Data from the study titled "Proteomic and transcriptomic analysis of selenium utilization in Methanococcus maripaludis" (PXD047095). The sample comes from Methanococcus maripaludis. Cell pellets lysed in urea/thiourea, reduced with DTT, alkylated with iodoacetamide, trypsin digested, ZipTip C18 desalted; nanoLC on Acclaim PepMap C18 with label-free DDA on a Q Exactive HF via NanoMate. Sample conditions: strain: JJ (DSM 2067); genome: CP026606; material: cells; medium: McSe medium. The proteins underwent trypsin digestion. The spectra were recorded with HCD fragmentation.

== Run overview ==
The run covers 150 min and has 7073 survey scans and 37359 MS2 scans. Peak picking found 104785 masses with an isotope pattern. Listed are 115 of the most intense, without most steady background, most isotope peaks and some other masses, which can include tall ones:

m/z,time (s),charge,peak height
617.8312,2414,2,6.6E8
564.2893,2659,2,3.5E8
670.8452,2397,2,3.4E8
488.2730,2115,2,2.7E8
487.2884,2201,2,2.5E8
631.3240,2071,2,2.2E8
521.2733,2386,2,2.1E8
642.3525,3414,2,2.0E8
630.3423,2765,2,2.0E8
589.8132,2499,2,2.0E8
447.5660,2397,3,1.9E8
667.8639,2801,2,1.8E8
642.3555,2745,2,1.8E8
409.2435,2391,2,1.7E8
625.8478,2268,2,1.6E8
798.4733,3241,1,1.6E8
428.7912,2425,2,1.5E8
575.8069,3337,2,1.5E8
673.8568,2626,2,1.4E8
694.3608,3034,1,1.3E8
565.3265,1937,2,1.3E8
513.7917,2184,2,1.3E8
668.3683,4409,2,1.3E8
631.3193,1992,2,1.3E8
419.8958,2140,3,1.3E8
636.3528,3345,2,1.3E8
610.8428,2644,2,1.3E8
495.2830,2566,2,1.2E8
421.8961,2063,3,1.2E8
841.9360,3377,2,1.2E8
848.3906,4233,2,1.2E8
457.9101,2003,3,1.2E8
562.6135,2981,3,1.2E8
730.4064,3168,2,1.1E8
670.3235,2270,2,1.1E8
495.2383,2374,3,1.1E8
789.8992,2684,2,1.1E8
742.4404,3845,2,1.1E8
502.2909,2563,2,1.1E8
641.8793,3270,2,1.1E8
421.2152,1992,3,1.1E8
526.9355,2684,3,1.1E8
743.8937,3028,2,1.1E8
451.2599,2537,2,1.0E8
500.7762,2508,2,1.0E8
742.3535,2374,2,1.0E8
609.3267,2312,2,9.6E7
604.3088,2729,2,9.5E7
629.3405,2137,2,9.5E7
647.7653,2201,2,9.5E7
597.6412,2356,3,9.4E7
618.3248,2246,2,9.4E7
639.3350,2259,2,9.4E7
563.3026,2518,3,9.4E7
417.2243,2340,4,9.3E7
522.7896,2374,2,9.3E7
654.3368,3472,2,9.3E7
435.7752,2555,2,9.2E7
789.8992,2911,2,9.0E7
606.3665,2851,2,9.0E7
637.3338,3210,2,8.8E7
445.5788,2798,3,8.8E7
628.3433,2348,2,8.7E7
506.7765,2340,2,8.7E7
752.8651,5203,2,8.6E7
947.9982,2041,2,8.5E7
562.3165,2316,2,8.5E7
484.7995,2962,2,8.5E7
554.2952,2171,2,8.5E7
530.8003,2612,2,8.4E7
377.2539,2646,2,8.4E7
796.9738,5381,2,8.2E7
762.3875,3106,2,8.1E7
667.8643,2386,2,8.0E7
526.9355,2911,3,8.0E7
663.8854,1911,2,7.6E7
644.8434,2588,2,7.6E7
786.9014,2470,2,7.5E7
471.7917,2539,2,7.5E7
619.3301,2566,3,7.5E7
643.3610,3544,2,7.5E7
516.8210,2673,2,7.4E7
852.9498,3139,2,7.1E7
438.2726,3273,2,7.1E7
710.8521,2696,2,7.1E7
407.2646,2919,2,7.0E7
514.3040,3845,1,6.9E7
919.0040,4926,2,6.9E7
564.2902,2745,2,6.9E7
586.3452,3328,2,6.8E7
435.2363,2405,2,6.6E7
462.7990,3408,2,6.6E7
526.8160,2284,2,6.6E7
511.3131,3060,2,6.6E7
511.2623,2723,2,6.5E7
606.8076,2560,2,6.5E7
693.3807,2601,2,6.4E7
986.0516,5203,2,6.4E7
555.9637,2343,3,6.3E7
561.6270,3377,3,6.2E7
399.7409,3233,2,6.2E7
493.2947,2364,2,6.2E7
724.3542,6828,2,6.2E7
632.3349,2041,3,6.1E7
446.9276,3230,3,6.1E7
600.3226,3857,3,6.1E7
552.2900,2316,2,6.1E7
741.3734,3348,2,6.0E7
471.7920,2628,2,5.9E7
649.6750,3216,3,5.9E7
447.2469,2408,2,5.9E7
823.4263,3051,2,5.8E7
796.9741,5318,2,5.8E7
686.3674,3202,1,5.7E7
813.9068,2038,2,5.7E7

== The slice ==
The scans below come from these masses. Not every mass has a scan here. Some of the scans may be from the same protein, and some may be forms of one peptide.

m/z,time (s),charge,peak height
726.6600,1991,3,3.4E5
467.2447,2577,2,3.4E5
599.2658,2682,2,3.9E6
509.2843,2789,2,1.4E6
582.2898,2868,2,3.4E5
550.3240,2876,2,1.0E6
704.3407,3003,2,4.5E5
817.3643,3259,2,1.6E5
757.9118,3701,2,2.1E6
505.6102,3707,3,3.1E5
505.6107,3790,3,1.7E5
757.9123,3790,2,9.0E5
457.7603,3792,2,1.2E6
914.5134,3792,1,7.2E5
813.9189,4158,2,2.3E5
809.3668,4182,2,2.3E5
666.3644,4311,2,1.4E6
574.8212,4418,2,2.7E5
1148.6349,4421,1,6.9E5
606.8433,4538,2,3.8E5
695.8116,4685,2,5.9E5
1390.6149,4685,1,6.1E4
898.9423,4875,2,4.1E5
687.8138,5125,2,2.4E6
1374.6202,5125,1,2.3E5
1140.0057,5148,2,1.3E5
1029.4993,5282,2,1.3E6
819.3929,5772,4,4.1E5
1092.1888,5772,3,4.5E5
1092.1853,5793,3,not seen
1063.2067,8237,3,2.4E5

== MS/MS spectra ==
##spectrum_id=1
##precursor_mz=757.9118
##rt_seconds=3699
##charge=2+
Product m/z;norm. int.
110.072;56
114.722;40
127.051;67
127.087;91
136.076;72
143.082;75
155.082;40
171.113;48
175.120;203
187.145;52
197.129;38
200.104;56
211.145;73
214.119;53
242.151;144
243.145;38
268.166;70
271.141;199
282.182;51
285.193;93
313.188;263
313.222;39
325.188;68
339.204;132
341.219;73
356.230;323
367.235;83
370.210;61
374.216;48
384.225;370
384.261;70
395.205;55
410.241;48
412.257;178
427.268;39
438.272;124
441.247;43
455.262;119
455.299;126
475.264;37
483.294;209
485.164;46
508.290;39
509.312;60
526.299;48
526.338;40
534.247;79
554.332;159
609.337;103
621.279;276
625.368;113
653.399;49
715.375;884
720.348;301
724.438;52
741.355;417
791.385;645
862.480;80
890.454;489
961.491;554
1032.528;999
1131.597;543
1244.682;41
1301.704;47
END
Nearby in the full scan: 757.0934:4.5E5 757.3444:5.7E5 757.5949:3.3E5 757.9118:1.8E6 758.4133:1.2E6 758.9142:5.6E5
Sequence: AAAGLVAAVAVSC(cam)GAAR (near certain)
Assignments: 1032.528 [y_11] | 791.385 [y_8] | 961.491 [y_10] | 1131.597 [y_12] | 890.454 [y_9] | 384.225 [b_5] | 356.230 [a_5] | 720.348 [y_7] | 621.279 [y_6] | 313.188 [int AAGL] | 483.294 [b_6] | 175.120 [y_1] | 271.141 [b_4] | 554.332 [b_7] | 242.151 [int AGL] | 455.299 [a_6] | 625.368 [b_8] | 534.247 [y_5] | 143.082 [b_2] | 341.219 [int AGLV] | 200.104 [int AAG] | 214.119 [b_3] | 724.438 [b_9] | 374.216 [y_4] | 171.113 [int GL] | 1301.704 [y_14] | 1244.682 [y_13] | 526.338 [a_7] | 243.145 [a_4]

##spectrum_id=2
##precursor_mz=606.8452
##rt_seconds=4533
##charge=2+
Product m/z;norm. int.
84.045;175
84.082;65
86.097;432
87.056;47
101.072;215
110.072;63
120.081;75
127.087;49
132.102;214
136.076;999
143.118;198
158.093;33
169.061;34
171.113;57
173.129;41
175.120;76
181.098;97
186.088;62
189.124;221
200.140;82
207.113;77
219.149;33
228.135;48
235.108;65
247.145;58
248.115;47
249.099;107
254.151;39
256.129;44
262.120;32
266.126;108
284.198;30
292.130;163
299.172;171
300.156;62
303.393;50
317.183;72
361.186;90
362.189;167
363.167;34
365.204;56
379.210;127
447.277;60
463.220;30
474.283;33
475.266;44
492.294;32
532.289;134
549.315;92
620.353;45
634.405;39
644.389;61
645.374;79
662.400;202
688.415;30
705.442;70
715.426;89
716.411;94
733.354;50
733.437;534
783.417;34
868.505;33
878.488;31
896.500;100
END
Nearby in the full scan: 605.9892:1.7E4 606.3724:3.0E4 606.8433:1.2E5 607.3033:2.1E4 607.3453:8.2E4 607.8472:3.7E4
Sequence: QHLLGLAYQGL (near certain)
Assignments: 136.076 [immonium Y] | 733.437 [b_7] | 86.097 [immonium L/I] | 189.124 [y_2] | 101.072 [a_1] | 132.102 [y_1] | 662.400 [b_6] | 84.045 [immonium Q-NH3] | 299.172 [y_3-H2O] | 292.130 [int YQ] | 532.289 [b_5-NH3] | 379.210 [b_3] | 266.126 [b_2] | 249.099 [b_2-NH3] | 896.500 [b_8] | 716.411 [b_7-NH3] | 549.315 [b_5] | 715.426 [b_7-H2O] | 645.374 [b_6-NH3] | 207.113 [int AY-CO] | 317.183 [y_3] | 705.442 [a_7] | 235.108 [int AY] | 110.072 [immonium H] | 300.156 [y_3-NH3] | 186.088 [int QG] | 644.389 [b_6-H2O] | 171.113 [y_2-H2O] | 248.115 [b_2-H2O] | 475.266 [b_4-NH3] | 634.405 [a_6] | 363.167 [int AYQ] | 474.283 [b_4-H2O] | 868.505 [a_8] | 158.093 [int QG-CO] | 492.294 [b_4] | 878.488 [b_8-H2O] | 284.198 [int LLG] | 463.220 [y_4-NH3]

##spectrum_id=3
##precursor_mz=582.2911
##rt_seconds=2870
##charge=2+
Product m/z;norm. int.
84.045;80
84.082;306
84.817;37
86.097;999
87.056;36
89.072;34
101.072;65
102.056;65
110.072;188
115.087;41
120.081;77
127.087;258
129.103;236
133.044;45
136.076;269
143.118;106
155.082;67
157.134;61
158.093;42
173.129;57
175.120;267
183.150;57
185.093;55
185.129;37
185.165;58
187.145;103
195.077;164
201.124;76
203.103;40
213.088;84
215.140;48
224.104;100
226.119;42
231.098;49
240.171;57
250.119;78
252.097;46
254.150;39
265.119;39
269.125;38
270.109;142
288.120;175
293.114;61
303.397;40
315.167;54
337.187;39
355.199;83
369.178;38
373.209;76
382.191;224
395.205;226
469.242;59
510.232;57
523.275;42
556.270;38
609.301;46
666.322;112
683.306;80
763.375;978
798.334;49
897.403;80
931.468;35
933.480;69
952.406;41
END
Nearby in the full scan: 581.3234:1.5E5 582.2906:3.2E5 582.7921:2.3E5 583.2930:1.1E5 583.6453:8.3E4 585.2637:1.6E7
Sequence: ETGLPGVDYGR (near certain)
Assignments: 86.097 [immonium L/I] | 763.375 [y_7] | 136.076 [immonium Y] | 175.120 [y_1] | 127.087 [int PG-CO] | 395.205 [y_3] | 382.191 [y_7^2] | 288.120 [b_3] | 270.109 [b_3-H2O] | 666.322 [y_6] | 213.088 [b_2-H2O] | 84.045 [immonium E-H2O] | 933.480 [y_9] | 155.082 [int PG] | 102.056 [a_1] | 510.232 [y_4] | 231.098 [b_2] | 609.301 [y_5] | 158.093 [y_1-NH3] | 203.103 [a_2] | 254.150 [int PGV] | 369.178 [int PGVD]

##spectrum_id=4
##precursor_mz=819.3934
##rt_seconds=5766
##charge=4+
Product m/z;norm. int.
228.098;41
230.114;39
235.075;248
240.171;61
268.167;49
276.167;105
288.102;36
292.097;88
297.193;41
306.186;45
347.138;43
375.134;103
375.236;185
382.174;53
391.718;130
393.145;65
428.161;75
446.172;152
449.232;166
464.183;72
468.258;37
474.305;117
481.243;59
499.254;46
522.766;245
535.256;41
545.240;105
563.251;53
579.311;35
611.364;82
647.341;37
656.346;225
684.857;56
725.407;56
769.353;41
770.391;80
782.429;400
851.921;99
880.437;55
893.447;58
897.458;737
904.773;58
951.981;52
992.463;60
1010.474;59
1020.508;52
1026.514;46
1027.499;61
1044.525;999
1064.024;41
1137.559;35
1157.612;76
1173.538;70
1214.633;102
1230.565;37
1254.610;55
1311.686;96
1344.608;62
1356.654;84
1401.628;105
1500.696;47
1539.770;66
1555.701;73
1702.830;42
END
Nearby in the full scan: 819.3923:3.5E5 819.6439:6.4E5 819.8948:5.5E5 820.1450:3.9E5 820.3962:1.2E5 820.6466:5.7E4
Sequence: SM(ox)GTAVGFSFFSHSIYGGGGPGIFN(deam)GNHVVTR (near certain)
Assignments: 1044.525 [y_9] | 897.458 [y_8] | 782.429 [y_7] | 235.075 [b_2] | 522.766 [y_9^2] | 656.346 [y_12^2] | 375.236 [y_3] | 449.232 [y_8^2] | 446.172 [b_5-H2O] | 391.718 [y_7^2] | 474.305 [y_4] | 276.167 [y_2] | 545.240 [b_6-H2O] | 375.134 [b_4-H2O] | 1214.633 [y_11] | 851.921 [y_17^2] | 1311.686 [y_12] | 292.097 [b_3] | 1356.654 [y_26^2] | 611.364 [y_5] | 770.391 [y_16^2] | 1157.612 [y_10] | 464.183 [b_5] | 1539.770 [y_16] | 393.145 [b_4] | 1027.499 [y_9-NH3] | 904.773 [y_26^3] | 684.857 [y_13^2] | 725.407 [y_6] | 880.437 [y_8-NH3] | 1254.610 [y_24^2] | 382.174 [int FSF] | 563.251 [b_6] | 951.981 [y_19^2] | 1020.508 [y_20^2] | 268.167 [int PGI] | 1026.514 [y_9-H2O] | 499.254 [b_6-CH4SO] | 306.186 [y_5^2] | 1702.830 [y_17] | 228.098 [b_3-CH4SO] | 1064.024 [y_21^2] | 535.256 [a_6] | 230.114 [int GTA] | 647.341 [y_12-H2O^2] | 579.311 [y_10^2] | 1137.559 [y_22^2]

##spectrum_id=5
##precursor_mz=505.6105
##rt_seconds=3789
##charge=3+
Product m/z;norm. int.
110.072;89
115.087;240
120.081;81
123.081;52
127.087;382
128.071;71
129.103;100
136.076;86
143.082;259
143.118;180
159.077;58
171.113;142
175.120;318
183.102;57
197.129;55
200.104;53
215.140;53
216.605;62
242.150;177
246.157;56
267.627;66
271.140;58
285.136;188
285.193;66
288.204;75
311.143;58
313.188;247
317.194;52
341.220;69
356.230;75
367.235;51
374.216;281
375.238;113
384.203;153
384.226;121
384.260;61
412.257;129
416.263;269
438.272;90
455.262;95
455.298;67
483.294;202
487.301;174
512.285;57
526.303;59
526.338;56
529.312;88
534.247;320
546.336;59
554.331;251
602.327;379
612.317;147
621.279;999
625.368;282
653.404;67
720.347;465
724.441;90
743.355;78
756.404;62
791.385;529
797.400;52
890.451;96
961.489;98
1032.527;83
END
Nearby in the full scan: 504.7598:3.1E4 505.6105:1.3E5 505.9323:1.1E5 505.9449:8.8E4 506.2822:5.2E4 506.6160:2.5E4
Same neutral mass as scan 1, in a different charge state. Shared peaks include that scan's y_4, y_5, y_6, y_7, y_8, y_9, y_10 and y_11.
Sequence: AAAGLVAAVAVSC(cam)GAAR (near certain)
Assignments: 621.279 [y_6] | 791.385 [y_8] | 720.347 [y_7] | 534.247 [y_5] | 175.120 [y_1] | 625.368 [b_8] | 374.216 [y_4] | 143.082 [b_2] | 554.331 [b_7] | 313.188 [int AAGL] | 115.087 [a_2] | 483.294 [b_6] | 143.118 [int GL-CO] | 242.150 [int AGL] | 171.113 [int GL] | 384.226 [b_5] | 961.489 [y_10] | 890.451 [y_9] | 724.441 [b_9] | 1032.527 [y_11] | 356.230 [a_5] | 341.220 [int AGLV] | 455.298 [a_6] | 267.627 [y_5^2] | 271.140 [b_4] | 311.143 [y_6^2] | 526.338 [a_7] | 246.157 [y_2] | 200.104 [int AAG] | 317.194 [y_3]

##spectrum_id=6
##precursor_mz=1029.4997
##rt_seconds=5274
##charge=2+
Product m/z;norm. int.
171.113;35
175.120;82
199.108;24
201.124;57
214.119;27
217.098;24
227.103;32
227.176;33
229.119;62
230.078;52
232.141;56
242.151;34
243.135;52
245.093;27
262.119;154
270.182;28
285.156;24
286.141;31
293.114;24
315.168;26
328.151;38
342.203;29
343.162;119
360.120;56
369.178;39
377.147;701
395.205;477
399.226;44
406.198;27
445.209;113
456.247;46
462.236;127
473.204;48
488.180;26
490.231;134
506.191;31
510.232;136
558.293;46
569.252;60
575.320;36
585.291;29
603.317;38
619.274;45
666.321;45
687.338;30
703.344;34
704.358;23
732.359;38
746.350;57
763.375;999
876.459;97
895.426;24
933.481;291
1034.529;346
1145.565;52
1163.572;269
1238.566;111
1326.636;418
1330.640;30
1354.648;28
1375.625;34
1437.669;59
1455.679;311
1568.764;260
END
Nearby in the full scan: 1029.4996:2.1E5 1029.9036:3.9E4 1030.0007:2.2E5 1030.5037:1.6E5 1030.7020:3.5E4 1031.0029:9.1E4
Relative to scan 3, the neutral mass is about 894.42 Da heavier. The peaks in common include that scan's y_1, y_3, y_4, y_6, y_7 and y_9.
Sequence: FNDILEYETGLPGVDYGR (near certain)
Assignments: 763.375 [y_7] | 377.147 [b_3] | 395.205 [y_3] | 1326.636 [y_12] | 1034.529 [y_10] | 1455.679 [y_13] | 933.481 [y_9] | 1163.572 [y_11] | 1568.764 [y_14] | 262.119 [b_2] | 510.232 [y_4] | 490.231 [b_4] | 462.236 [a_4] | 343.162 [int NDI] | 876.459 [y_8] | 175.120 [y_1] | 229.119 [int DI] | 1437.669 [y_13-H2O] | 201.124 [int DI-CO] | 746.350 [y_7-NH3] | 360.120 [b_3-NH3] | 232.141 [y_2] | 230.078 [int ND] | 243.135 [int LE] | 1145.565 [y_11-H2O] | 473.204 [b_4-NH3] | 456.247 [int NDIL] | 666.321 [y_6] | 369.178 [int PGVD] | 603.317 [b_5] | 732.359 [b_6] | 575.320 [a_5] | 171.113 [int GL] | 227.176 [int IL] | 342.203 [int DIL] | 406.198 [int LEY] | 245.093 [b_2-NH3] | 895.426 [b_7] | 293.114 [int EY]

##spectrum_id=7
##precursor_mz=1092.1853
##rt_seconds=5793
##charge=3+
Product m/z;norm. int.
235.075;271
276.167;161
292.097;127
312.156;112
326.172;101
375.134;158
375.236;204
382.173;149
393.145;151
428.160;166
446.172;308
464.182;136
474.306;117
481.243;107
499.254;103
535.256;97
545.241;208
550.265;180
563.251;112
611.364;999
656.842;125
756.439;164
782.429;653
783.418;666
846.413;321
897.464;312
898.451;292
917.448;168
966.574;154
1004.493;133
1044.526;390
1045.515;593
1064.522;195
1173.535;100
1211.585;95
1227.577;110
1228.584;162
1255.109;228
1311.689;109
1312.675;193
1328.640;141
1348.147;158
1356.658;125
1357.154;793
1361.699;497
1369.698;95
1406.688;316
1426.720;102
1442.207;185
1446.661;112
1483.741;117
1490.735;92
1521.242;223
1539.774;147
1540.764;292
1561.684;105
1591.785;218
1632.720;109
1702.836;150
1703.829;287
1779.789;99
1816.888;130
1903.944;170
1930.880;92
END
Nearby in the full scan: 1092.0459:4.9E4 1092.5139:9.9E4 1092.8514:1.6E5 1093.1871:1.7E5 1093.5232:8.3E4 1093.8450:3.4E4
The same neutral mass as scan 4, at another charge and at about the same time. Shared peaks include that scan's y_5, y_7, y_8, y_9, y_12, y_16, y_17 and y_26^2.
Sequence: SM(ox)GTAVGFSFFSHSIYGGGGPGIFN(deam)GNHVVTR (very likely); alternatively SM(ox)GTAVGFSFFSHSIYGGGGPGIFNGN(deam)HVVTR (long shot)
Assignments (first sequence): 611.364 [y_5] | 782.429 [y_7] | 1044.526 [y_9] | 897.464 [y_8] | 446.172 [b_5-H2O] | 1703.829 [y_17 M+1] | 235.075 [b_2] | 545.241 [b_6-H2O] | 375.236 [y_3] | 276.167 [y_2] | 375.134 [b_4-H2O] | 1348.147 [y_26-NH3^2] | 393.145 [b_4] | 1702.836 [y_17] | 1539.774 [y_16] | 464.182 [b_5] | 292.097 [b_3] | 1356.658 [y_26^2] | 474.306 [y_4] | 563.251 [b_6] | 1311.689 [y_12] | 499.254 [b_6-CH4SO] | 535.256 [a_6]

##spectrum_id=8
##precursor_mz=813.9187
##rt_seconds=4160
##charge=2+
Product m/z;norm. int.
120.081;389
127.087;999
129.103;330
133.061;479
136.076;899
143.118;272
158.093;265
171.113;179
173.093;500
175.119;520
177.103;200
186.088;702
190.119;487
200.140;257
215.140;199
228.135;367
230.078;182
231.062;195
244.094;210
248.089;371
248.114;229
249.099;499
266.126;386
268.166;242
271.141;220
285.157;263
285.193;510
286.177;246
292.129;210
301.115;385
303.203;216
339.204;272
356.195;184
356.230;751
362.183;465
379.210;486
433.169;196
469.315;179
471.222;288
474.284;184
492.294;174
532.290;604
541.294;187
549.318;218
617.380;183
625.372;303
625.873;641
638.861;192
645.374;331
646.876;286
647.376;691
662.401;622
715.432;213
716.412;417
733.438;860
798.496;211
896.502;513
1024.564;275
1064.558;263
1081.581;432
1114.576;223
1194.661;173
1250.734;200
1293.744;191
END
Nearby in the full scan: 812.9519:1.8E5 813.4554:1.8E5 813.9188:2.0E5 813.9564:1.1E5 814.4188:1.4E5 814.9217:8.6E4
Relative to scan 2, the neutral mass is about 414.15 Da heavier. The peaks in common include that scan's b_2, b_3, b_4, b_5, b_6, b_7 and b_8.
Sequence: QHLLGLAYQGLNADN (near certain)
Assignments: 136.076 [immonium Y] | 733.438 [b_7] | 186.088 [int QG] | 662.401 [b_6] | 532.290 [b_5-NH3] | 896.502 [b_8] | 249.099 [b_2-NH3] | 379.210 [b_3] | 133.061 [y_1] | 362.183 [b_3-NH3] | 1081.581 [b_10] | 716.412 [b_7-NH3] | 266.126 [b_2] | 301.115 [y_3-H2O] | 248.089 [y_2] | 228.135 [int LN] | 645.374 [b_6-NH3] | 1024.564 [b_9] | 143.118 [int LG-CO] | 158.093 [int QG-CO] | 1064.558 [b_10-NH3] | 285.157 [int GLN] | 200.140 [int LN-CO] | 248.114 [b_2-H2O] | 549.318 [b_5] | 715.432 [b_7-H2O] | 292.129 [int YQ] | 433.169 [y_4] | 231.062 [y_2-NH3] | 541.294 [b_10^2] | 474.284 [b_4-H2O] | 356.195 [int GLNA] | 230.078 [y_2-H2O] | 171.113 [int LG] | 492.294 [b_4] | 1194.661 [b_11]

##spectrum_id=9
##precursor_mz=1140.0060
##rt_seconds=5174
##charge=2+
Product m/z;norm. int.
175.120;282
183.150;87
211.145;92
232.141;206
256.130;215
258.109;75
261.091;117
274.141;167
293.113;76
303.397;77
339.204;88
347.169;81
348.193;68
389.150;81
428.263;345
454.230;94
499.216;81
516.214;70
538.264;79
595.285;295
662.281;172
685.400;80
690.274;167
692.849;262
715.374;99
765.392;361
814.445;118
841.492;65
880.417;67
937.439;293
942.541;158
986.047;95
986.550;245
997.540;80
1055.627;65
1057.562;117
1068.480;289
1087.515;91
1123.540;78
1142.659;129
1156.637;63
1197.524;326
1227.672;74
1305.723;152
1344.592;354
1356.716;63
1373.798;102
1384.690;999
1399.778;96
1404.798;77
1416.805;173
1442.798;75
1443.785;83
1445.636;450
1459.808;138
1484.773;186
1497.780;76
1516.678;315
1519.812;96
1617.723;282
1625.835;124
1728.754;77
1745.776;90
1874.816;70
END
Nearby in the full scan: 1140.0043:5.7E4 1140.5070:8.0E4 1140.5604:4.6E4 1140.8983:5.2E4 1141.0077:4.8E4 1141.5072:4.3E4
Sequence: SSVMEQTATFEMGDAVGSFER (near certain)
Assignments: 1445.636 [y_13] | 765.392 [y_7] | 1344.592 [y_12] | 1197.524 [y_11] | 1516.678 [y_14] | 595.285 [y_5] | 937.439 [y_9] | 1068.480 [y_10] | 1617.723 [y_15] | 175.120 [y_1] | 256.130 [b_3-H2O] | 662.281 [b_6] | 274.141 [b_3] | 261.091 [int ME] | 1745.776 [y_16] | 389.150 [int MEQ] | 538.264 [y_4] | 1728.754 [y_16-NH3] | 258.109 [int EQ] | 516.214 [b_5-H2O] | 1874.816 [y_17] | 880.417 [y_8]

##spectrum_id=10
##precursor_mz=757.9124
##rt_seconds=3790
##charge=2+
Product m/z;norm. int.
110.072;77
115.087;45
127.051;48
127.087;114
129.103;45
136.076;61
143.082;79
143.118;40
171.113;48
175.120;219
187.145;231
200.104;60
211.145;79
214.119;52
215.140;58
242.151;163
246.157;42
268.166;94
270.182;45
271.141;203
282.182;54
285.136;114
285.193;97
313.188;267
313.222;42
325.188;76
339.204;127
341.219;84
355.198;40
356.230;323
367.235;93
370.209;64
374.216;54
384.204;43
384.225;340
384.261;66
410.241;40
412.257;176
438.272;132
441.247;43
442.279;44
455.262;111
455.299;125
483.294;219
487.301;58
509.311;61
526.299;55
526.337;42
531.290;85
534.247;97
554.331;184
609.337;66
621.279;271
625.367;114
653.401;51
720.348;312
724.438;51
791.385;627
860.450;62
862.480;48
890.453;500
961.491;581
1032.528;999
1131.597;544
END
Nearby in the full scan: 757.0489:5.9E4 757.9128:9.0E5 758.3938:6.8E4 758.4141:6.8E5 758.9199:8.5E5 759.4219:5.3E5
The same neutral mass as scan 5, at another charge and at about the same time. Shared peaks include scan 5's y_4, y_5, y_6, y_7, y_8, y_9, y_10 and y_11.
Sequence: AAAGLVAAVAVSC(cam)GAAR (near certain)
Assignments: 1032.528 [y_11] | 791.385 [y_8] | 961.491 [y_10] | 1131.597 [y_12] | 890.453 [y_9] | 384.225 [b_5] | 356.230 [a_5] | 720.348 [y_7] | 621.279 [y_6] | 313.188 [int AAGL] | 483.294 [b_6] | 175.120 [y_1] | 271.141 [b_4] | 554.331 [b_7] | 242.151 [int AGL] | 455.299 [a_6] | 625.367 [b_8] | 534.247 [y_5] | 341.219 [int AGLV] | 143.082 [b_2] | 200.104 [int AAG] | 374.216 [y_4] | 214.119 [b_3] | 724.438 [b_9] | 171.113 [int GL] | 115.087 [a_2] | 270.182 [int GLV] | 246.157 [y_2] | 526.337 [a_7] | 143.118 [int GL-CO]

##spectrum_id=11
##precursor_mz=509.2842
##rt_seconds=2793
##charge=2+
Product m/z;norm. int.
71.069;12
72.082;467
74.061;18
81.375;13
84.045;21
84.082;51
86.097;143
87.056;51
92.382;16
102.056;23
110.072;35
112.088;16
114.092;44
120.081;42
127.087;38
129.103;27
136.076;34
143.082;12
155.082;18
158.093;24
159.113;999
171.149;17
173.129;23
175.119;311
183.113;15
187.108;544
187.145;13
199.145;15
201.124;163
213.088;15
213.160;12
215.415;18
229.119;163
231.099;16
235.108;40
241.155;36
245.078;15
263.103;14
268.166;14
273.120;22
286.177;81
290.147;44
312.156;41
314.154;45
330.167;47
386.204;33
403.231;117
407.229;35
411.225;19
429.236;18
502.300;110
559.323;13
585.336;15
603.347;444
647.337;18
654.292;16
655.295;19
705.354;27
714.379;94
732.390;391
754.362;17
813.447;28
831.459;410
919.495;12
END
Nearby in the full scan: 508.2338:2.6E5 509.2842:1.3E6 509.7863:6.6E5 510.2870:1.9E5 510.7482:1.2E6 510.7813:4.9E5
Sequence: SVVETVIDR (near certain)
Assignments: 159.113 [a_2] | 187.108 [b_2] | 72.082 [immonium V] | 603.347 [y_5] | 831.459 [y_7] | 732.390 [y_6] | 175.119 [y_1] | 201.124 [int TV] | 229.119 [int VE] | 86.097 [immonium L/I] | 403.231 [y_3] | 502.300 [y_4] | 714.379 [y_6-H2O] | 286.177 [b_3] | 330.167 [int VET] | 290.147 [y_2] | 312.156 [int VET-H2O] | 407.229 [y_7-H2O^2] | 386.204 [y_3-NH3] | 813.447 [y_7-H2O] | 158.093 [y_1-NH3] | 173.129 [int TV-CO] | 102.056 [immonium E] | 273.120 [y_2-NH3] | 84.045 [immonium E-H2O] | 429.236 [int VVET] | 74.061 [immonium T] | 171.149 [int VV-CO] | 112.088 [immonium R-NH3] | 231.099 [int ET] | 585.336 [y_5-H2O] | 213.088 [int ET-H2O] | 199.145 [int VV] | 183.113 [int TV-H2O] | 268.166 [b_3-H2O] | 213.160 [int VI]

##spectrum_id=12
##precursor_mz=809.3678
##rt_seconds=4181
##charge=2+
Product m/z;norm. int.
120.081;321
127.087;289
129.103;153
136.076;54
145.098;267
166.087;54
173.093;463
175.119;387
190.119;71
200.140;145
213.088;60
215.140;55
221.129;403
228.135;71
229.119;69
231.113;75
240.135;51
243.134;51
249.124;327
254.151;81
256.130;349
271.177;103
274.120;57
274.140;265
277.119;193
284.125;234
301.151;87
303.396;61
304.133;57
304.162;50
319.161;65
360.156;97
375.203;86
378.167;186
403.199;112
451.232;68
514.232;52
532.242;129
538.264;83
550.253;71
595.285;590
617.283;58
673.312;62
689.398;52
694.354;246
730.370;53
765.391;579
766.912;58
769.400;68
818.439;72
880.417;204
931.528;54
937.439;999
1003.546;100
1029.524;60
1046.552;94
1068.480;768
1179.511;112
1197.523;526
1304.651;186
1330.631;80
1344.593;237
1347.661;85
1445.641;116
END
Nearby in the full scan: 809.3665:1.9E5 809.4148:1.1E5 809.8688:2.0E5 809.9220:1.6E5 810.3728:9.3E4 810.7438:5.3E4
Relative to scan 9, this peptide measures about 661.28 Da lighter. The peaks in common include scan 9's y_5, y_7, y_8, y_9, y_10, y_11, y_12 and y_13.
Sequence: TATFEMGDAVGSFER (near certain)
Assignments: 937.439 [y_9] | 1068.480 [y_10] | 595.285 [y_5] | 765.391 [y_7] | 1197.523 [y_11] | 173.093 [b_2] | 221.129 [int TF-CO] | 175.119 [y_1] | 256.130 [b_3-H2O] | 249.124 [int TF] | 120.081 [immonium F] | 145.098 [a_2] | 274.140 [b_3] | 694.354 [y_6] | 1344.593 [y_12] | 880.417 [y_8] | 277.119 [int FE] | 378.167 [int TFE] | 532.242 [b_5-H2O] | 1445.641 [y_13] | 1179.511 [y_11-H2O] | 403.199 [b_4-H2O] | 360.156 [int TFE-H2O] | 538.264 [y_4] | 231.113 [int TF-H2O] | 550.253 [b_5] | 228.135 [int AVG] | 451.232 [y_3] | 304.162 [y_2]

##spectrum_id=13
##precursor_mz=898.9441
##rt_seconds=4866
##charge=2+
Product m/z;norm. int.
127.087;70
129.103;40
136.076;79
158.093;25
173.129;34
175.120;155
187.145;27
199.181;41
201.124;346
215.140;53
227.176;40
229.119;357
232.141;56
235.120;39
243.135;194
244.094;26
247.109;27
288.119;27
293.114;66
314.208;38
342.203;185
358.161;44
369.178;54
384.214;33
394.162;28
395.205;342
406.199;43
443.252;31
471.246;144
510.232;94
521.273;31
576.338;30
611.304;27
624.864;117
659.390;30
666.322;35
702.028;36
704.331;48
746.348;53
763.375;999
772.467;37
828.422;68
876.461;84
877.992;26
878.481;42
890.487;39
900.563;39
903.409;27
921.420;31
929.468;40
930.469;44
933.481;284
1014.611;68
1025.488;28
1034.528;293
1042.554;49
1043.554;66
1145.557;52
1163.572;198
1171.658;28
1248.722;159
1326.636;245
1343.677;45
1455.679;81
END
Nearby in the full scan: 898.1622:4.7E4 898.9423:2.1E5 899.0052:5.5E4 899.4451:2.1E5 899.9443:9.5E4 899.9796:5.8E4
Against scan 6, the neutral mass is about 261.11 Da lighter. The peaks in common include scan 6's y_6, y_7, y_8, y_9, y_10, y_11, y_12 and y_13. Shifted by that mass: scan 6's b_4 to 229.119 (b_2 here), b_5 to 342.203 (b_3 here), b_6 to 471.246 (b_4 here).
Sequence: DILEYETGLPGVDYGR (near certain)
Assignments: 763.375 [y_7] | 229.119 [b_2] | 201.124 [a_2] | 395.205 [y_3] | 1034.528 [y_10] | 933.481 [y_9] | 1326.636 [y_12] | 1163.572 [y_11] | 243.135 [int LE] | 342.203 [b_3] | 175.120 [y_1] | 471.246 [b_4] | 510.232 [y_4] | 876.461 [y_8] | 1455.679 [y_13] | 136.076 [immonium Y] | 293.114 [int EY] | 232.141 [y_2] | 369.178 [int PGVD] | 746.348 [y_7-NH3] | 215.140 [int LE-CO] | 1145.557 [y_11-H2O] | 406.199 [int LEY] | 199.181 [int IL-CO] | 227.176 [int IL] | 314.208 [a_3] | 666.322 [y_6] | 921.420 [b_8] | 443.252 [a_4] | 394.162 [int YET] | 288.119 [int ETG] | 903.409 [b_8-H2O] | 158.093 [y_1-NH3]

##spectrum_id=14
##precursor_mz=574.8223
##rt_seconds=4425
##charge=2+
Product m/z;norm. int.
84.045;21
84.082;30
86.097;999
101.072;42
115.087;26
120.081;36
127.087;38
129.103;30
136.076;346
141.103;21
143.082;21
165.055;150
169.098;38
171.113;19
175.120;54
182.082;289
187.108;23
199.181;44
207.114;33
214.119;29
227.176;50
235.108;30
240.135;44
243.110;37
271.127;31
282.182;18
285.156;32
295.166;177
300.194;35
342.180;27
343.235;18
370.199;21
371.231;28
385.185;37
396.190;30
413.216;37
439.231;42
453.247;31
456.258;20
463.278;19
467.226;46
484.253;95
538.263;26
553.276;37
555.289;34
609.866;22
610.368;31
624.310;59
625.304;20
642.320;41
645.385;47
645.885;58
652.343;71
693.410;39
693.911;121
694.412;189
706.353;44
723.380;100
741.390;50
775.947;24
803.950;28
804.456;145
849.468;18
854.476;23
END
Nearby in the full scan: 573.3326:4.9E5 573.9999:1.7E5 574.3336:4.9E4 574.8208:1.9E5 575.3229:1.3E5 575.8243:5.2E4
Sequence: AAQNVASVILY (near certain)
Assignments: 86.097 [immonium L/I] | 136.076 [immonium Y] | 182.082 [y_1] | 295.166 [y_2] | 723.380 [b_8-H2O] | 484.253 [b_5] | 624.310 [b_7-H2O] | 227.176 [int IL] | 741.390 [b_8] | 467.226 [b_5-NH3] | 199.181 [int IL-CO] | 101.072 [immonium Q] | 642.320 [b_7] | 169.098 [int SV-H2O] | 413.216 [int AQNV] | 243.110 [int QN] | 385.185 [b_4] | 300.194 [int SVI] | 555.289 [b_6] | 285.156 [int NVA] | 214.119 [int NV] | 371.231 [int ASVI] | 342.180 [int QNV] | 538.263 [b_6-NH3] | 115.087 [a_2] | 854.476 [b_9] | 187.108 [int SV] | 143.082 [b_2] | 84.045 [immonium Q-NH3] | 456.258 [a_5] | 171.113 [int VA] | 282.182 [int SVI-H2O]

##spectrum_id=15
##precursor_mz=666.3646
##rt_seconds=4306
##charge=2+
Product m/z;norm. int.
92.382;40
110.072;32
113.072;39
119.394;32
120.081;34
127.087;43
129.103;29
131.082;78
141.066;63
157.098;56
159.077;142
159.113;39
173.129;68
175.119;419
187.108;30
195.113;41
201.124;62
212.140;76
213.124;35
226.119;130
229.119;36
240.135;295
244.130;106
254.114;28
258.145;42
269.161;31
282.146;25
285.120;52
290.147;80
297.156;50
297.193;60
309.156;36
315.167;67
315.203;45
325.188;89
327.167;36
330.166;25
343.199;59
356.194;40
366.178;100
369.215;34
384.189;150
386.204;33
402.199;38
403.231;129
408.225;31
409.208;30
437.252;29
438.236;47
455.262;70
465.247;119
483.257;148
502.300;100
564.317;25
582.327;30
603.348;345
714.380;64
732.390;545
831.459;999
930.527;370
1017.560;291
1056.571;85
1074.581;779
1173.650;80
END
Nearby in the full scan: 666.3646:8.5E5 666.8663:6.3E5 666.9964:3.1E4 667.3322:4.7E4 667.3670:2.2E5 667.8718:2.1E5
Compared with scan 11, the neutral mass is about 314.16 Da heavier. The peaks in common include scan 11's y_1, y_2, y_3, y_4, y_5, y_6 and y_7.
Sequence: GTVGSVVETVIDR (near certain)
Assignments: 831.459 [y_7] | 1074.581 [y_10] | 732.390 [y_6] | 175.119 [y_1] | 930.527 [y_8] | 603.348 [y_5] | 240.135 [b_3-H2O] | 1017.560 [y_9] | 384.189 [b_5-H2O] | 483.257 [b_6-H2O] | 159.077 [b_2] | 226.119 [int VGS-H2O] | 403.231 [y_3] | 244.130 [int VGS] | 502.300 [y_4] | 1056.571 [y_10-H2O] | 1173.650 [y_11] | 290.147 [y_2] | 131.082 [a_2] | 173.129 [int TV-CO] | 315.167 [b_4] | 714.380 [y_6-H2O] | 141.066 [b_2-H2O] | 201.124 [int TV] | 343.199 [int VGSV] | 157.098 [int VG] | 297.156 [b_4-H2O] | 258.145 [b_3] | 159.113 [int SV-CO] | 402.199 [b_5] | 229.119 [int VE] | 386.204 [y_3-NH3] | 582.327 [b_7-H2O] | 187.108 [int SV] | 129.103 [int VG-CO] | 330.166 [int VET]

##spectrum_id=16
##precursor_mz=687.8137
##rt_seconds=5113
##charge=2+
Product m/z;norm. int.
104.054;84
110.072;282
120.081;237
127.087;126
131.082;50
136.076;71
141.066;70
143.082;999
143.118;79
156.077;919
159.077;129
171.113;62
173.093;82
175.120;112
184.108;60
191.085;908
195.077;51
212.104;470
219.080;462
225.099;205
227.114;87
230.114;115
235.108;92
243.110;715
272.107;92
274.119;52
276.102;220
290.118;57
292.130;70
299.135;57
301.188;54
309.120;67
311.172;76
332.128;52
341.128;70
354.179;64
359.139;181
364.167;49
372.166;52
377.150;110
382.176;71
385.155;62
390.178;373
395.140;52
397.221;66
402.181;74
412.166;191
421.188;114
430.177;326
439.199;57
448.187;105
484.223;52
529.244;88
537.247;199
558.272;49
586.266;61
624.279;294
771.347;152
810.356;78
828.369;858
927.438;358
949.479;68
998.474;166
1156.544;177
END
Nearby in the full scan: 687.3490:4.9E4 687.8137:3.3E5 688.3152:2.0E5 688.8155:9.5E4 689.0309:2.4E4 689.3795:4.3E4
Sequence: SMGTAVGFSFFSH (near certain)
Assignments: 156.077 [y_1] | 191.085 [a_2] | 828.369 [y_7] | 243.110 [y_2] | 212.104 [int GTA-H2O] | 219.080 [b_2] | 390.178 [y_3] | 927.438 [y_8] | 430.177 [b_5-H2O] | 624.279 [y_5] | 110.072 [immonium H] | 120.081 [immonium F] | 276.102 [b_3] | 225.099 [y_2-H2O] | 537.247 [y_4] | 359.139 [b_4-H2O] | 1156.544 [y_11] | 998.474 [y_9] | 771.347 [y_6] | 159.077 [int GT] | 230.114 [int GTA] | 377.150 [b_4] | 448.187 [b_5] | 235.108 [int FS] | 272.107 [int MGT-H2O] | 529.244 [b_6-H2O] | 104.054 [immonium M] | 173.093 [int TA] | 143.118 [int AV-CO] | 810.356 [y_7-H2O] | 382.176 [int FSF] | 141.066 [int GT-H2O] | 292.130 [int GFS] | 171.113 [int AV] | 586.266 [b_7-H2O] | 290.118 [int MGT] | 439.199 [int GFSF] | 372.166 [y_3-H2O] | 274.119 [int GFS-H2O] | 131.082 [int GT-CO] | 364.167 [int FSF-H2O]

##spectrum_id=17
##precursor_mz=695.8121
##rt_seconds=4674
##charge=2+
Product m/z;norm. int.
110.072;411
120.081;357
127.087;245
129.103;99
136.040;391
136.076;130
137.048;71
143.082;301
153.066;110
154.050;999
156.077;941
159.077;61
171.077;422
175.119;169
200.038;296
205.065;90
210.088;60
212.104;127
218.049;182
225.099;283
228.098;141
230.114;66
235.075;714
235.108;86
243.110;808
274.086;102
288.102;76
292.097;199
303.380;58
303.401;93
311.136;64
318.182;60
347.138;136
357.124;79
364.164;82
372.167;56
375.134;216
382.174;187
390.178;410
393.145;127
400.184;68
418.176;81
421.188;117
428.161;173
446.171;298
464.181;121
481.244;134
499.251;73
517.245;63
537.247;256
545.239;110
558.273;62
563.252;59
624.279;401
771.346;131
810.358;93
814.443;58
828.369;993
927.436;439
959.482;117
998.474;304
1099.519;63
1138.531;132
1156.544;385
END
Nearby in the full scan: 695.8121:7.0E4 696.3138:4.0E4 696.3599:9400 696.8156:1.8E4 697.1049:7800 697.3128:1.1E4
Against scan 16, this peptide measures about 16.00 Da heavier. Shared peaks include that scan's y_3, y_4, y_5, y_6, y_7, y_8, y_9 and y_11. Moved by the same mass: that scan's b_2 to 235.075, b_3 to 292.097, b_4 to 393.145, b_5 to 464.181.
Sequence: SM(ox)GTAVGFSFFSH (near certain)
Assignments: 828.369 [y_7] | 156.077 [y_1] | 243.110 [y_2] | 235.075 [b_2] | 927.436 [y_8] | 171.077 [b_2-CH4SO] | 110.072 [immonium H] | 390.178 [y_3] | 624.279 [y_5] | 1156.544 [y_11] | 120.081 [immonium F] | 998.474 [y_9] | 446.171 [b_5-H2O] | 225.099 [y_2-H2O] | 537.247 [y_4] | 375.134 [b_4-H2O] | 292.097 [b_3] | 382.174 [int FSF] | 228.098 [b_3-CH4SO] | 1138.531 [y_11-H2O] | 771.346 [y_6] | 212.104 [int GTA-H2O] | 393.145 [b_4] | 464.181 [b_5] | 545.239 [b_6-H2O] | 274.086 [b_3-H2O] | 810.358 [y_7-H2O] | 205.065 [int M(ox)G] | 235.108 [int FS] | 364.164 [int FSF-H2O] | 499.251 [b_6-CH4SO] | 400.184 [b_5-CH4SO] | 230.114 [int GTA] | 1099.519 [y_10] | 159.077 [int GT] | 563.252 [b_6] | 372.167 [y_3-H2O]

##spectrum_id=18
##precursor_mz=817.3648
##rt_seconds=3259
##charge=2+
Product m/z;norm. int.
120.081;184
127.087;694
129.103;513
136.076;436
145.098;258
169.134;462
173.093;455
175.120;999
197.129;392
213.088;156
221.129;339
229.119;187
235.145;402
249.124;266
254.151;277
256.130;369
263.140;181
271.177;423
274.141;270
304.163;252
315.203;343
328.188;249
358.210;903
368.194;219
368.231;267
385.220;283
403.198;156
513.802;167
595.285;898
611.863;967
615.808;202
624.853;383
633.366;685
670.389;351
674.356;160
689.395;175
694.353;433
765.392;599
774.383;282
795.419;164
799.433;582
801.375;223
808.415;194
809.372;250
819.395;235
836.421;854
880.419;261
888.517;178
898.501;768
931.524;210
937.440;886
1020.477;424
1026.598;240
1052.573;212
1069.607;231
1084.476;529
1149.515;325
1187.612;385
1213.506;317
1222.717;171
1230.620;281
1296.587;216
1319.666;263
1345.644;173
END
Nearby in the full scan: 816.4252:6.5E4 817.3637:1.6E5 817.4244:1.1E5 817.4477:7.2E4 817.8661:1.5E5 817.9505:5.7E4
Relative to scan 12, the neutral mass is about 15.99 Da heavier. Recurring here: that scan's b_3, y_1, y_2, y_5, y_6, y_7, y_8 and y_9. Shifted by that mass: that scan's y_10 to 1084.476.
Sequence: TATFEM(ox)GDAVGSFER (near certain)
Assignments: 175.120 [y_1] | 595.285 [y_5] | 937.440 [y_9] | 765.392 [y_7] | 1084.476 [y_10] | 173.093 [b_2] | 694.353 [y_6] | 1020.477 [y_10-CH4SO] | 256.130 [b_3-H2O] | 1149.515 [y_11-CH4SO] | 274.141 [b_3] | 880.419 [y_8] | 145.098 [a_2] | 304.163 [y_2] | 1296.587 [y_12-CH4SO] | 120.081 [immonium F] | 403.198 [b_4-H2O]

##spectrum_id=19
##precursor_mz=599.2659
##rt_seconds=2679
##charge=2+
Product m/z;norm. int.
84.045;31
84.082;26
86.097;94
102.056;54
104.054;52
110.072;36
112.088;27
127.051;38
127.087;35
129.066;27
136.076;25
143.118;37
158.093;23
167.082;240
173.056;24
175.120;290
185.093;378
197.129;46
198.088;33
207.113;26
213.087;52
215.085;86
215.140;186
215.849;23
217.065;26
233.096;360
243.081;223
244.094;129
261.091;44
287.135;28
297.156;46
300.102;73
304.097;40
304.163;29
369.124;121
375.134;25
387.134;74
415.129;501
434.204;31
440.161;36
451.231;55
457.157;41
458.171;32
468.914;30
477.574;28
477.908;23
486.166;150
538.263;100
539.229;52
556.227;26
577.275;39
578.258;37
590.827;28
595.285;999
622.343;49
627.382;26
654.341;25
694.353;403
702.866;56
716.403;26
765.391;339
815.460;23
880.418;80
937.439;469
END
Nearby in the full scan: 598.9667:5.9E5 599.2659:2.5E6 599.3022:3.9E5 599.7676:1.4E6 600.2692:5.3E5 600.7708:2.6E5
Relative to scan 12, this peptide measures about 420.20 Da lighter. Shared peaks include that scan's y_2, y_3, y_4, y_5, y_6, y_7, y_8 and y_9.
Sequence: EMGDAVGSFER (near certain)
Assignments: 595.285 [y_5] | 415.129 [b_4-H2O] | 937.439 [y_9] | 694.353 [y_6] | 233.096 [a_2] | 765.391 [y_7] | 175.120 [y_1] | 243.081 [b_2-H2O] | 486.166 [b_5-H2O] | 244.094 [int GDA] | 538.263 [y_4] | 880.418 [y_8] | 300.102 [b_3-H2O] | 451.231 [y_3] | 102.056 [a_1] | 104.054 [immonium M] | 261.091 [b_2] | 304.097 [int MGD] | 577.275 [y_5-H2O] | 578.258 [y_5-NH3] | 84.045 [immonium E-H2O] | 434.204 [y_3-NH3] | 304.163 [y_2] | 287.135 [y_2-NH3] | 112.088 [immonium R-NH3] | 375.134 [int MGDA] | 173.056 [int GD] | 158.093 [y_1-NH3]

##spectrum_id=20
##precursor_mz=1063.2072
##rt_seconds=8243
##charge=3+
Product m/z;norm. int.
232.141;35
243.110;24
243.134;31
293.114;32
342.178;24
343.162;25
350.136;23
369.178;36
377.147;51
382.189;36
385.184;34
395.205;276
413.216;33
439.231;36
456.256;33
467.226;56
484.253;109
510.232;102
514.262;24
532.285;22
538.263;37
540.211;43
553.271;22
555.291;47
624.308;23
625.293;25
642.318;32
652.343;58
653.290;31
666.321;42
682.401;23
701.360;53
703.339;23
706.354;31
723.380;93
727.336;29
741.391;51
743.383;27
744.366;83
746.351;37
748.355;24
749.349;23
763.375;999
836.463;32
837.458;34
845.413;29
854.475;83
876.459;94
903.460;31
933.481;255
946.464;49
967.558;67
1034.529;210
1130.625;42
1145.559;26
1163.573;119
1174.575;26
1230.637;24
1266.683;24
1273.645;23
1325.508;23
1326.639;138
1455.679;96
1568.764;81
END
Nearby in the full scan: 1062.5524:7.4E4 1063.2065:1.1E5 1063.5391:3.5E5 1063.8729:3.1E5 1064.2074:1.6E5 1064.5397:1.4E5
Compared with scan 6, the neutral mass is about 1129.61 Da heavier. The peaks in common include that scan's y_7, y_8, y_9, y_10, y_11, y_12, y_13 and y_14.
Sequence: AAQNVASVILYFNDILEYETGLPGVDYGR (near certain)
Assignments: 763.375 [y_7] | 395.205 [y_3] | 933.481 [y_9] | 1034.529 [y_10] | 1326.639 [y_12] | 1163.573 [y_11] | 484.253 [b_5] | 510.232 [y_4] | 1455.679 [y_13] | 876.459 [y_8] | 723.380 [b_8-H2O] | 854.475 [b_9] | 1568.764 [y_14] | 967.558 [b_10] | 467.226 [b_5-NH3] | 377.147 [int FND] | 741.391 [b_8] | 555.291 [b_6] | 540.211 [int YFND] | 666.321 [y_6] | 1130.625 [b_11] | 538.263 [b_6-NH3] | 746.351 [y_7-NH3] | 382.189 [y_7^2] | 369.178 [int PGVD] | 232.141 [y_2] | 385.184 [b_4] | 413.216 [int AQNV] | 456.256 [a_5] | 836.463 [b_9-H2O] | 293.114 [int EY] | 642.318 [b_7] | 243.134 [int LE] | 1145.559 [y_11-H2O] | 625.293 [b_7-NH3] | 343.162 [int NDI] | 243.110 [int QN] | 342.178 [int QNV] | 624.308 [b_7-H2O] | 1273.645 [y_22^2]

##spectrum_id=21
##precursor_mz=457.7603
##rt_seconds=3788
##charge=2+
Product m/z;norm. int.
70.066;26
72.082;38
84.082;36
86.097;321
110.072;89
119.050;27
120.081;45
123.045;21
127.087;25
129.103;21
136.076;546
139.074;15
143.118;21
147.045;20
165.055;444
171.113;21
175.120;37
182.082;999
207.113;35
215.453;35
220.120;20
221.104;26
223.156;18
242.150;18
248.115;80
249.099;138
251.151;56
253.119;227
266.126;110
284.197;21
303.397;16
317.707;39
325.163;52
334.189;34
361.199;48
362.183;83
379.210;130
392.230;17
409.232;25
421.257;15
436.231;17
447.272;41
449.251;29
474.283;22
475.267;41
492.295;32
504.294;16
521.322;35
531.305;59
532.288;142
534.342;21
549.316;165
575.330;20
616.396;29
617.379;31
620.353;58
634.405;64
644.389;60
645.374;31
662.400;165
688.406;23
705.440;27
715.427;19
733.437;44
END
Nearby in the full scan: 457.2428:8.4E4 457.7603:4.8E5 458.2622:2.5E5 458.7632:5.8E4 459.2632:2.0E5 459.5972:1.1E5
Compared with scan 2, this peptide measures about 298.17 Da lighter. Shared peaks include that scan's b_2, b_3, b_4, b_5, b_6 and b_7.
Sequence: QHLLGLAY (near certain)
Assignments: 182.082 [y_1] | 136.076 [immonium Y] | 86.097 [immonium L/I] | 253.119 [y_2] | 549.316 [b_5] | 662.400 [b_6] | 532.288 [b_5-NH3] | 249.099 [b_2-NH3] | 379.210 [b_3] | 266.126 [b_2] | 110.072 [immonium H] | 362.183 [b_3-NH3] | 248.115 [b_2-H2O] | 634.405 [a_6] | 644.389 [b_6-H2O] | 531.305 [b_5-H2O] | 251.151 [int HL] | 361.199 [b_3-H2O] | 733.437 [b_7] | 475.267 [b_4-NH3] | 521.322 [a_5] | 492.295 [b_4] | 645.374 [b_6-NH3] | 449.251 [precursor-NH3^2] | 705.440 [a_7] | 474.283 [b_4-H2O] | 171.113 [int LG] | 143.118 [int LG-CO] | 284.197 [int LLG] | 715.427 [b_7-H2O] | 242.150 [int GLA] | 223.156 [int HL-CO] | 421.257 [int HLLG]

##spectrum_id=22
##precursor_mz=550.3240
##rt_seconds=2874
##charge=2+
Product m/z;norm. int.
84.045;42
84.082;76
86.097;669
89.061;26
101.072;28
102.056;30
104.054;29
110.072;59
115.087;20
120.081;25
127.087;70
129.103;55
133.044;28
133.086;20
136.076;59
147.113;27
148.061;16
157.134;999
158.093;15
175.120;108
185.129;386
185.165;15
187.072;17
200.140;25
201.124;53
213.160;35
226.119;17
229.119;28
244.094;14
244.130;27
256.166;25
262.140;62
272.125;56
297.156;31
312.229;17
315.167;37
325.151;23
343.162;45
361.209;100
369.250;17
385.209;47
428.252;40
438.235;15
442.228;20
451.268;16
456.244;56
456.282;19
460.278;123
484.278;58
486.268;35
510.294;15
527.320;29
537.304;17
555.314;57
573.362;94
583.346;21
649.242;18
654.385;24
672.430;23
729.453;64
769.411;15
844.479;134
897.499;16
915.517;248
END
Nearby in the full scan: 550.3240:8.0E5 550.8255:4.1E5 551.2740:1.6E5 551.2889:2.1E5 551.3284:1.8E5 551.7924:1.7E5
Sequence: AIADGVIVVDK (near certain)
Assignments: 157.134 [a_2] | 86.097 [immonium L/I] | 185.129 [b_2] | 915.517 [y_9] | 844.479 [y_8] | 460.278 [y_4] | 361.209 [y_3] | 573.362 [y_5] | 84.082 [immonium K-NH3] | 729.453 [y_7] | 262.140 [y_2] | 272.125 [int DGV] | 129.103 [y_1-H2O] | 385.209 [int DGVI] | 343.162 [int ADGV] | 213.160 [int VI] | 147.113 [y_1] | 244.130 [y_2-H2O] | 256.166 [b_3] | 672.430 [y_6] | 369.250 [int GVIV] | 312.229 [int VIV] | 187.072 [int AD] | 897.499 [y_9-H2O] | 185.165 [int VI-CO] | 244.094 [int ADG]

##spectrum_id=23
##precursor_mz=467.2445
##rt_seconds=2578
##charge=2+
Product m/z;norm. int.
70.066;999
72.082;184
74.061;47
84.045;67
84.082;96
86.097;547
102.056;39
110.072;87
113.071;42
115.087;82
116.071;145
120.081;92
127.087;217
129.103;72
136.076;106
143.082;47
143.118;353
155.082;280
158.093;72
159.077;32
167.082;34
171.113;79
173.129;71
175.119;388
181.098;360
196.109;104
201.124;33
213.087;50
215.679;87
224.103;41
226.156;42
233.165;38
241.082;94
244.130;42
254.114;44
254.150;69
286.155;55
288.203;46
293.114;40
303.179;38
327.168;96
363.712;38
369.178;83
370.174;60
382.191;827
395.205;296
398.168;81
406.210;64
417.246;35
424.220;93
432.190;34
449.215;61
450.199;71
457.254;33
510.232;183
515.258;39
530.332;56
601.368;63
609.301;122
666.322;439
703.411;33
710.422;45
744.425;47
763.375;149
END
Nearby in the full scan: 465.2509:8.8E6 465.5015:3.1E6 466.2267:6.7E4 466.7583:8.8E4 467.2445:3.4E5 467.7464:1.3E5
Compared with scan 3, this peptide measures about 230.09 Da lighter. The peaks in common include that scan's y_1, y_3, y_4, y_5, y_6, y_7 and y_7^2.
Sequence: GLPGVDYGR (near certain)
Assignments: 70.066 [immonium P] | 382.191 [y_7^2] | 86.097 [immonium L/I] | 666.322 [y_6] | 175.119 [y_1] | 143.118 [a_2] | 395.205 [y_3] | 155.082 [int PG] | 127.087 [int PG-CO] | 72.082 [immonium V] | 510.232 [y_4] | 763.375 [y_7] | 609.301 [y_5] | 136.076 [immonium Y] | 369.178 [int PGVD] | 171.113 [b_2] | 158.093 [y_1-NH3] | 254.150 [int PGV]

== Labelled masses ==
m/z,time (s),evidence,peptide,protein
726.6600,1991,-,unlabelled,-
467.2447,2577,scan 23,GLPGVDYGR,Methyl-coenzyme M reductase subunit beta (A0A7J9NPS6)
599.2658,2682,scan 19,EMGDAVGSFER,Methyl-coenzyme M reductase subunit beta (A0A7J9NPS6)
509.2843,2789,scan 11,SVVETVIDR,Methyl-coenzyme M reductase subunit beta (A0A7J9NPS6)
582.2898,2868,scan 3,ETGLPGVDYGR,Methyl-coenzyme M reductase subunit beta (A0A7J9NPS6)
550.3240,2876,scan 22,AIADGVIVVDK,Methyl-coenzyme M reductase subunit beta (A0A7J9NPS6)
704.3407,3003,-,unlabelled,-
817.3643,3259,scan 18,TATFEM(ox)GDAVGSFER,Methyl-coenzyme M reductase subunit beta (A0A7J9NPS6)
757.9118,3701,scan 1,AAAGLVAAVAVSC(cam)GAAR,Methyl-coenzyme M reductase subunit beta (A0A7J9NPS6)
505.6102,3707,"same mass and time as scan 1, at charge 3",AAAGLVAAVAVSC(cam)GAAR,Methyl-coenzyme M reductase subunit beta (A0A7J9NPS6)
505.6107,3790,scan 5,AAAGLVAAVAVSC(cam)GAAR,Methyl-coenzyme M reductase subunit beta (A0A7J9NPS6)
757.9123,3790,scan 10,AAAGLVAAVAVSC(cam)GAAR,Methyl-coenzyme M reductase subunit beta (A0A7J9NPS6)
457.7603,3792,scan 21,QHLLGLAY,Methyl-coenzyme M reductase subunit beta (A0A7J9NPS6)
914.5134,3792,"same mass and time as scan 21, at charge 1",QHLLGLAY,Methyl-coenzyme M reductase subunit beta (A0A7J9NPS6)
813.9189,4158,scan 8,QHLLGLAYQGLNADN,Methyl-coenzyme M reductase subunit beta (A0A7J9NPS6)
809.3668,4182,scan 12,TATFEMGDAVGSFER,Methyl-coenzyme M reductase subunit beta (A0A7J9NPS6)
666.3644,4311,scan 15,GTVGSVVETVIDR,Methyl-coenzyme M reductase subunit beta (A0A7J9NPS6)
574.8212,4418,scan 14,AAQNVASVILY,Methyl-coenzyme M reductase subunit beta (A0A7J9NPS6)
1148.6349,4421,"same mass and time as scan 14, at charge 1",AAQNVASVILY,Methyl-coenzyme M reductase subunit beta (A0A7J9NPS6)
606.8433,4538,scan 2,QHLLGLAYQGL,Methyl-coenzyme M reductase subunit beta (A0A7J9NPS6)
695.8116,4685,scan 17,SM(ox)GTAVGFSFFSH,Methyl-coenzyme M reductase subunit beta (A0A7J9NPS6)
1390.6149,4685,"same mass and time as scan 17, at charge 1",SM(ox)GTAVGFSFFSH,Methyl-coenzyme M reductase subunit beta (A0A7J9NPS6)
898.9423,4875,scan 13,DILEYETGLPGVDYGR,Methyl-coenzyme M reductase subunit beta (A0A7J9NPS6)
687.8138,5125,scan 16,SMGTAVGFSFFSH,Methyl-coenzyme M reductase subunit beta (A0A7J9NPS6)
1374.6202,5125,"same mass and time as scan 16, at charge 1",SMGTAVGFSFFSH,Methyl-coenzyme M reductase subunit beta (A0A7J9NPS6)
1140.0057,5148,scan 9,SSVMEQTATFEMGDAVGSFER,Methyl-coenzyme M reductase subunit beta (A0A7J9NPS6)
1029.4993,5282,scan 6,FNDILEYETGLPGVDYGR,Methyl-coenzyme M reductase subunit beta (A0A7J9NPS6)
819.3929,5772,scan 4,SM(ox)GTAVGFSFFSHSIYGGGGPGIFN(deam)GNHVVTR,Methyl-coenzyme M reductase subunit beta (A0A7J9NPS6)
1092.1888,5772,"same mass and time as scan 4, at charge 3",SM(ox)GTAVGFSFFSHSIYGGGGPGIFN(deam)GNHVVTR,Methyl-coenzyme M reductase subunit beta (A0A7J9NPS6)
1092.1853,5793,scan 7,SM(ox)GTAVGFSFFSHSIYGGGGPGIFN(deam)GNHVVTR (site uncertain),Methyl-coenzyme M reductase subunit beta (A0A7J9NPS6)
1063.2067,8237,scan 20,AAQNVASVILYFNDILEYETGLPGVDYGR,Methyl-coenzyme M reductase subunit beta (A0A7J9NPS6)

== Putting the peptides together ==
- Scans 1, 2, 3, 4, 5, 6, 7, 8, 9, 10, 11, 12, 13, 14, 15, 16, 17, 18, 19, 20, 21, 22 and 23: 18 peptides of Methyl-coenzyme M reductase subunit beta (HNP88_001639, A0A7J9NPS6). These scans cover residues 215-250, 262-285 and 306-383 of its 443 residues.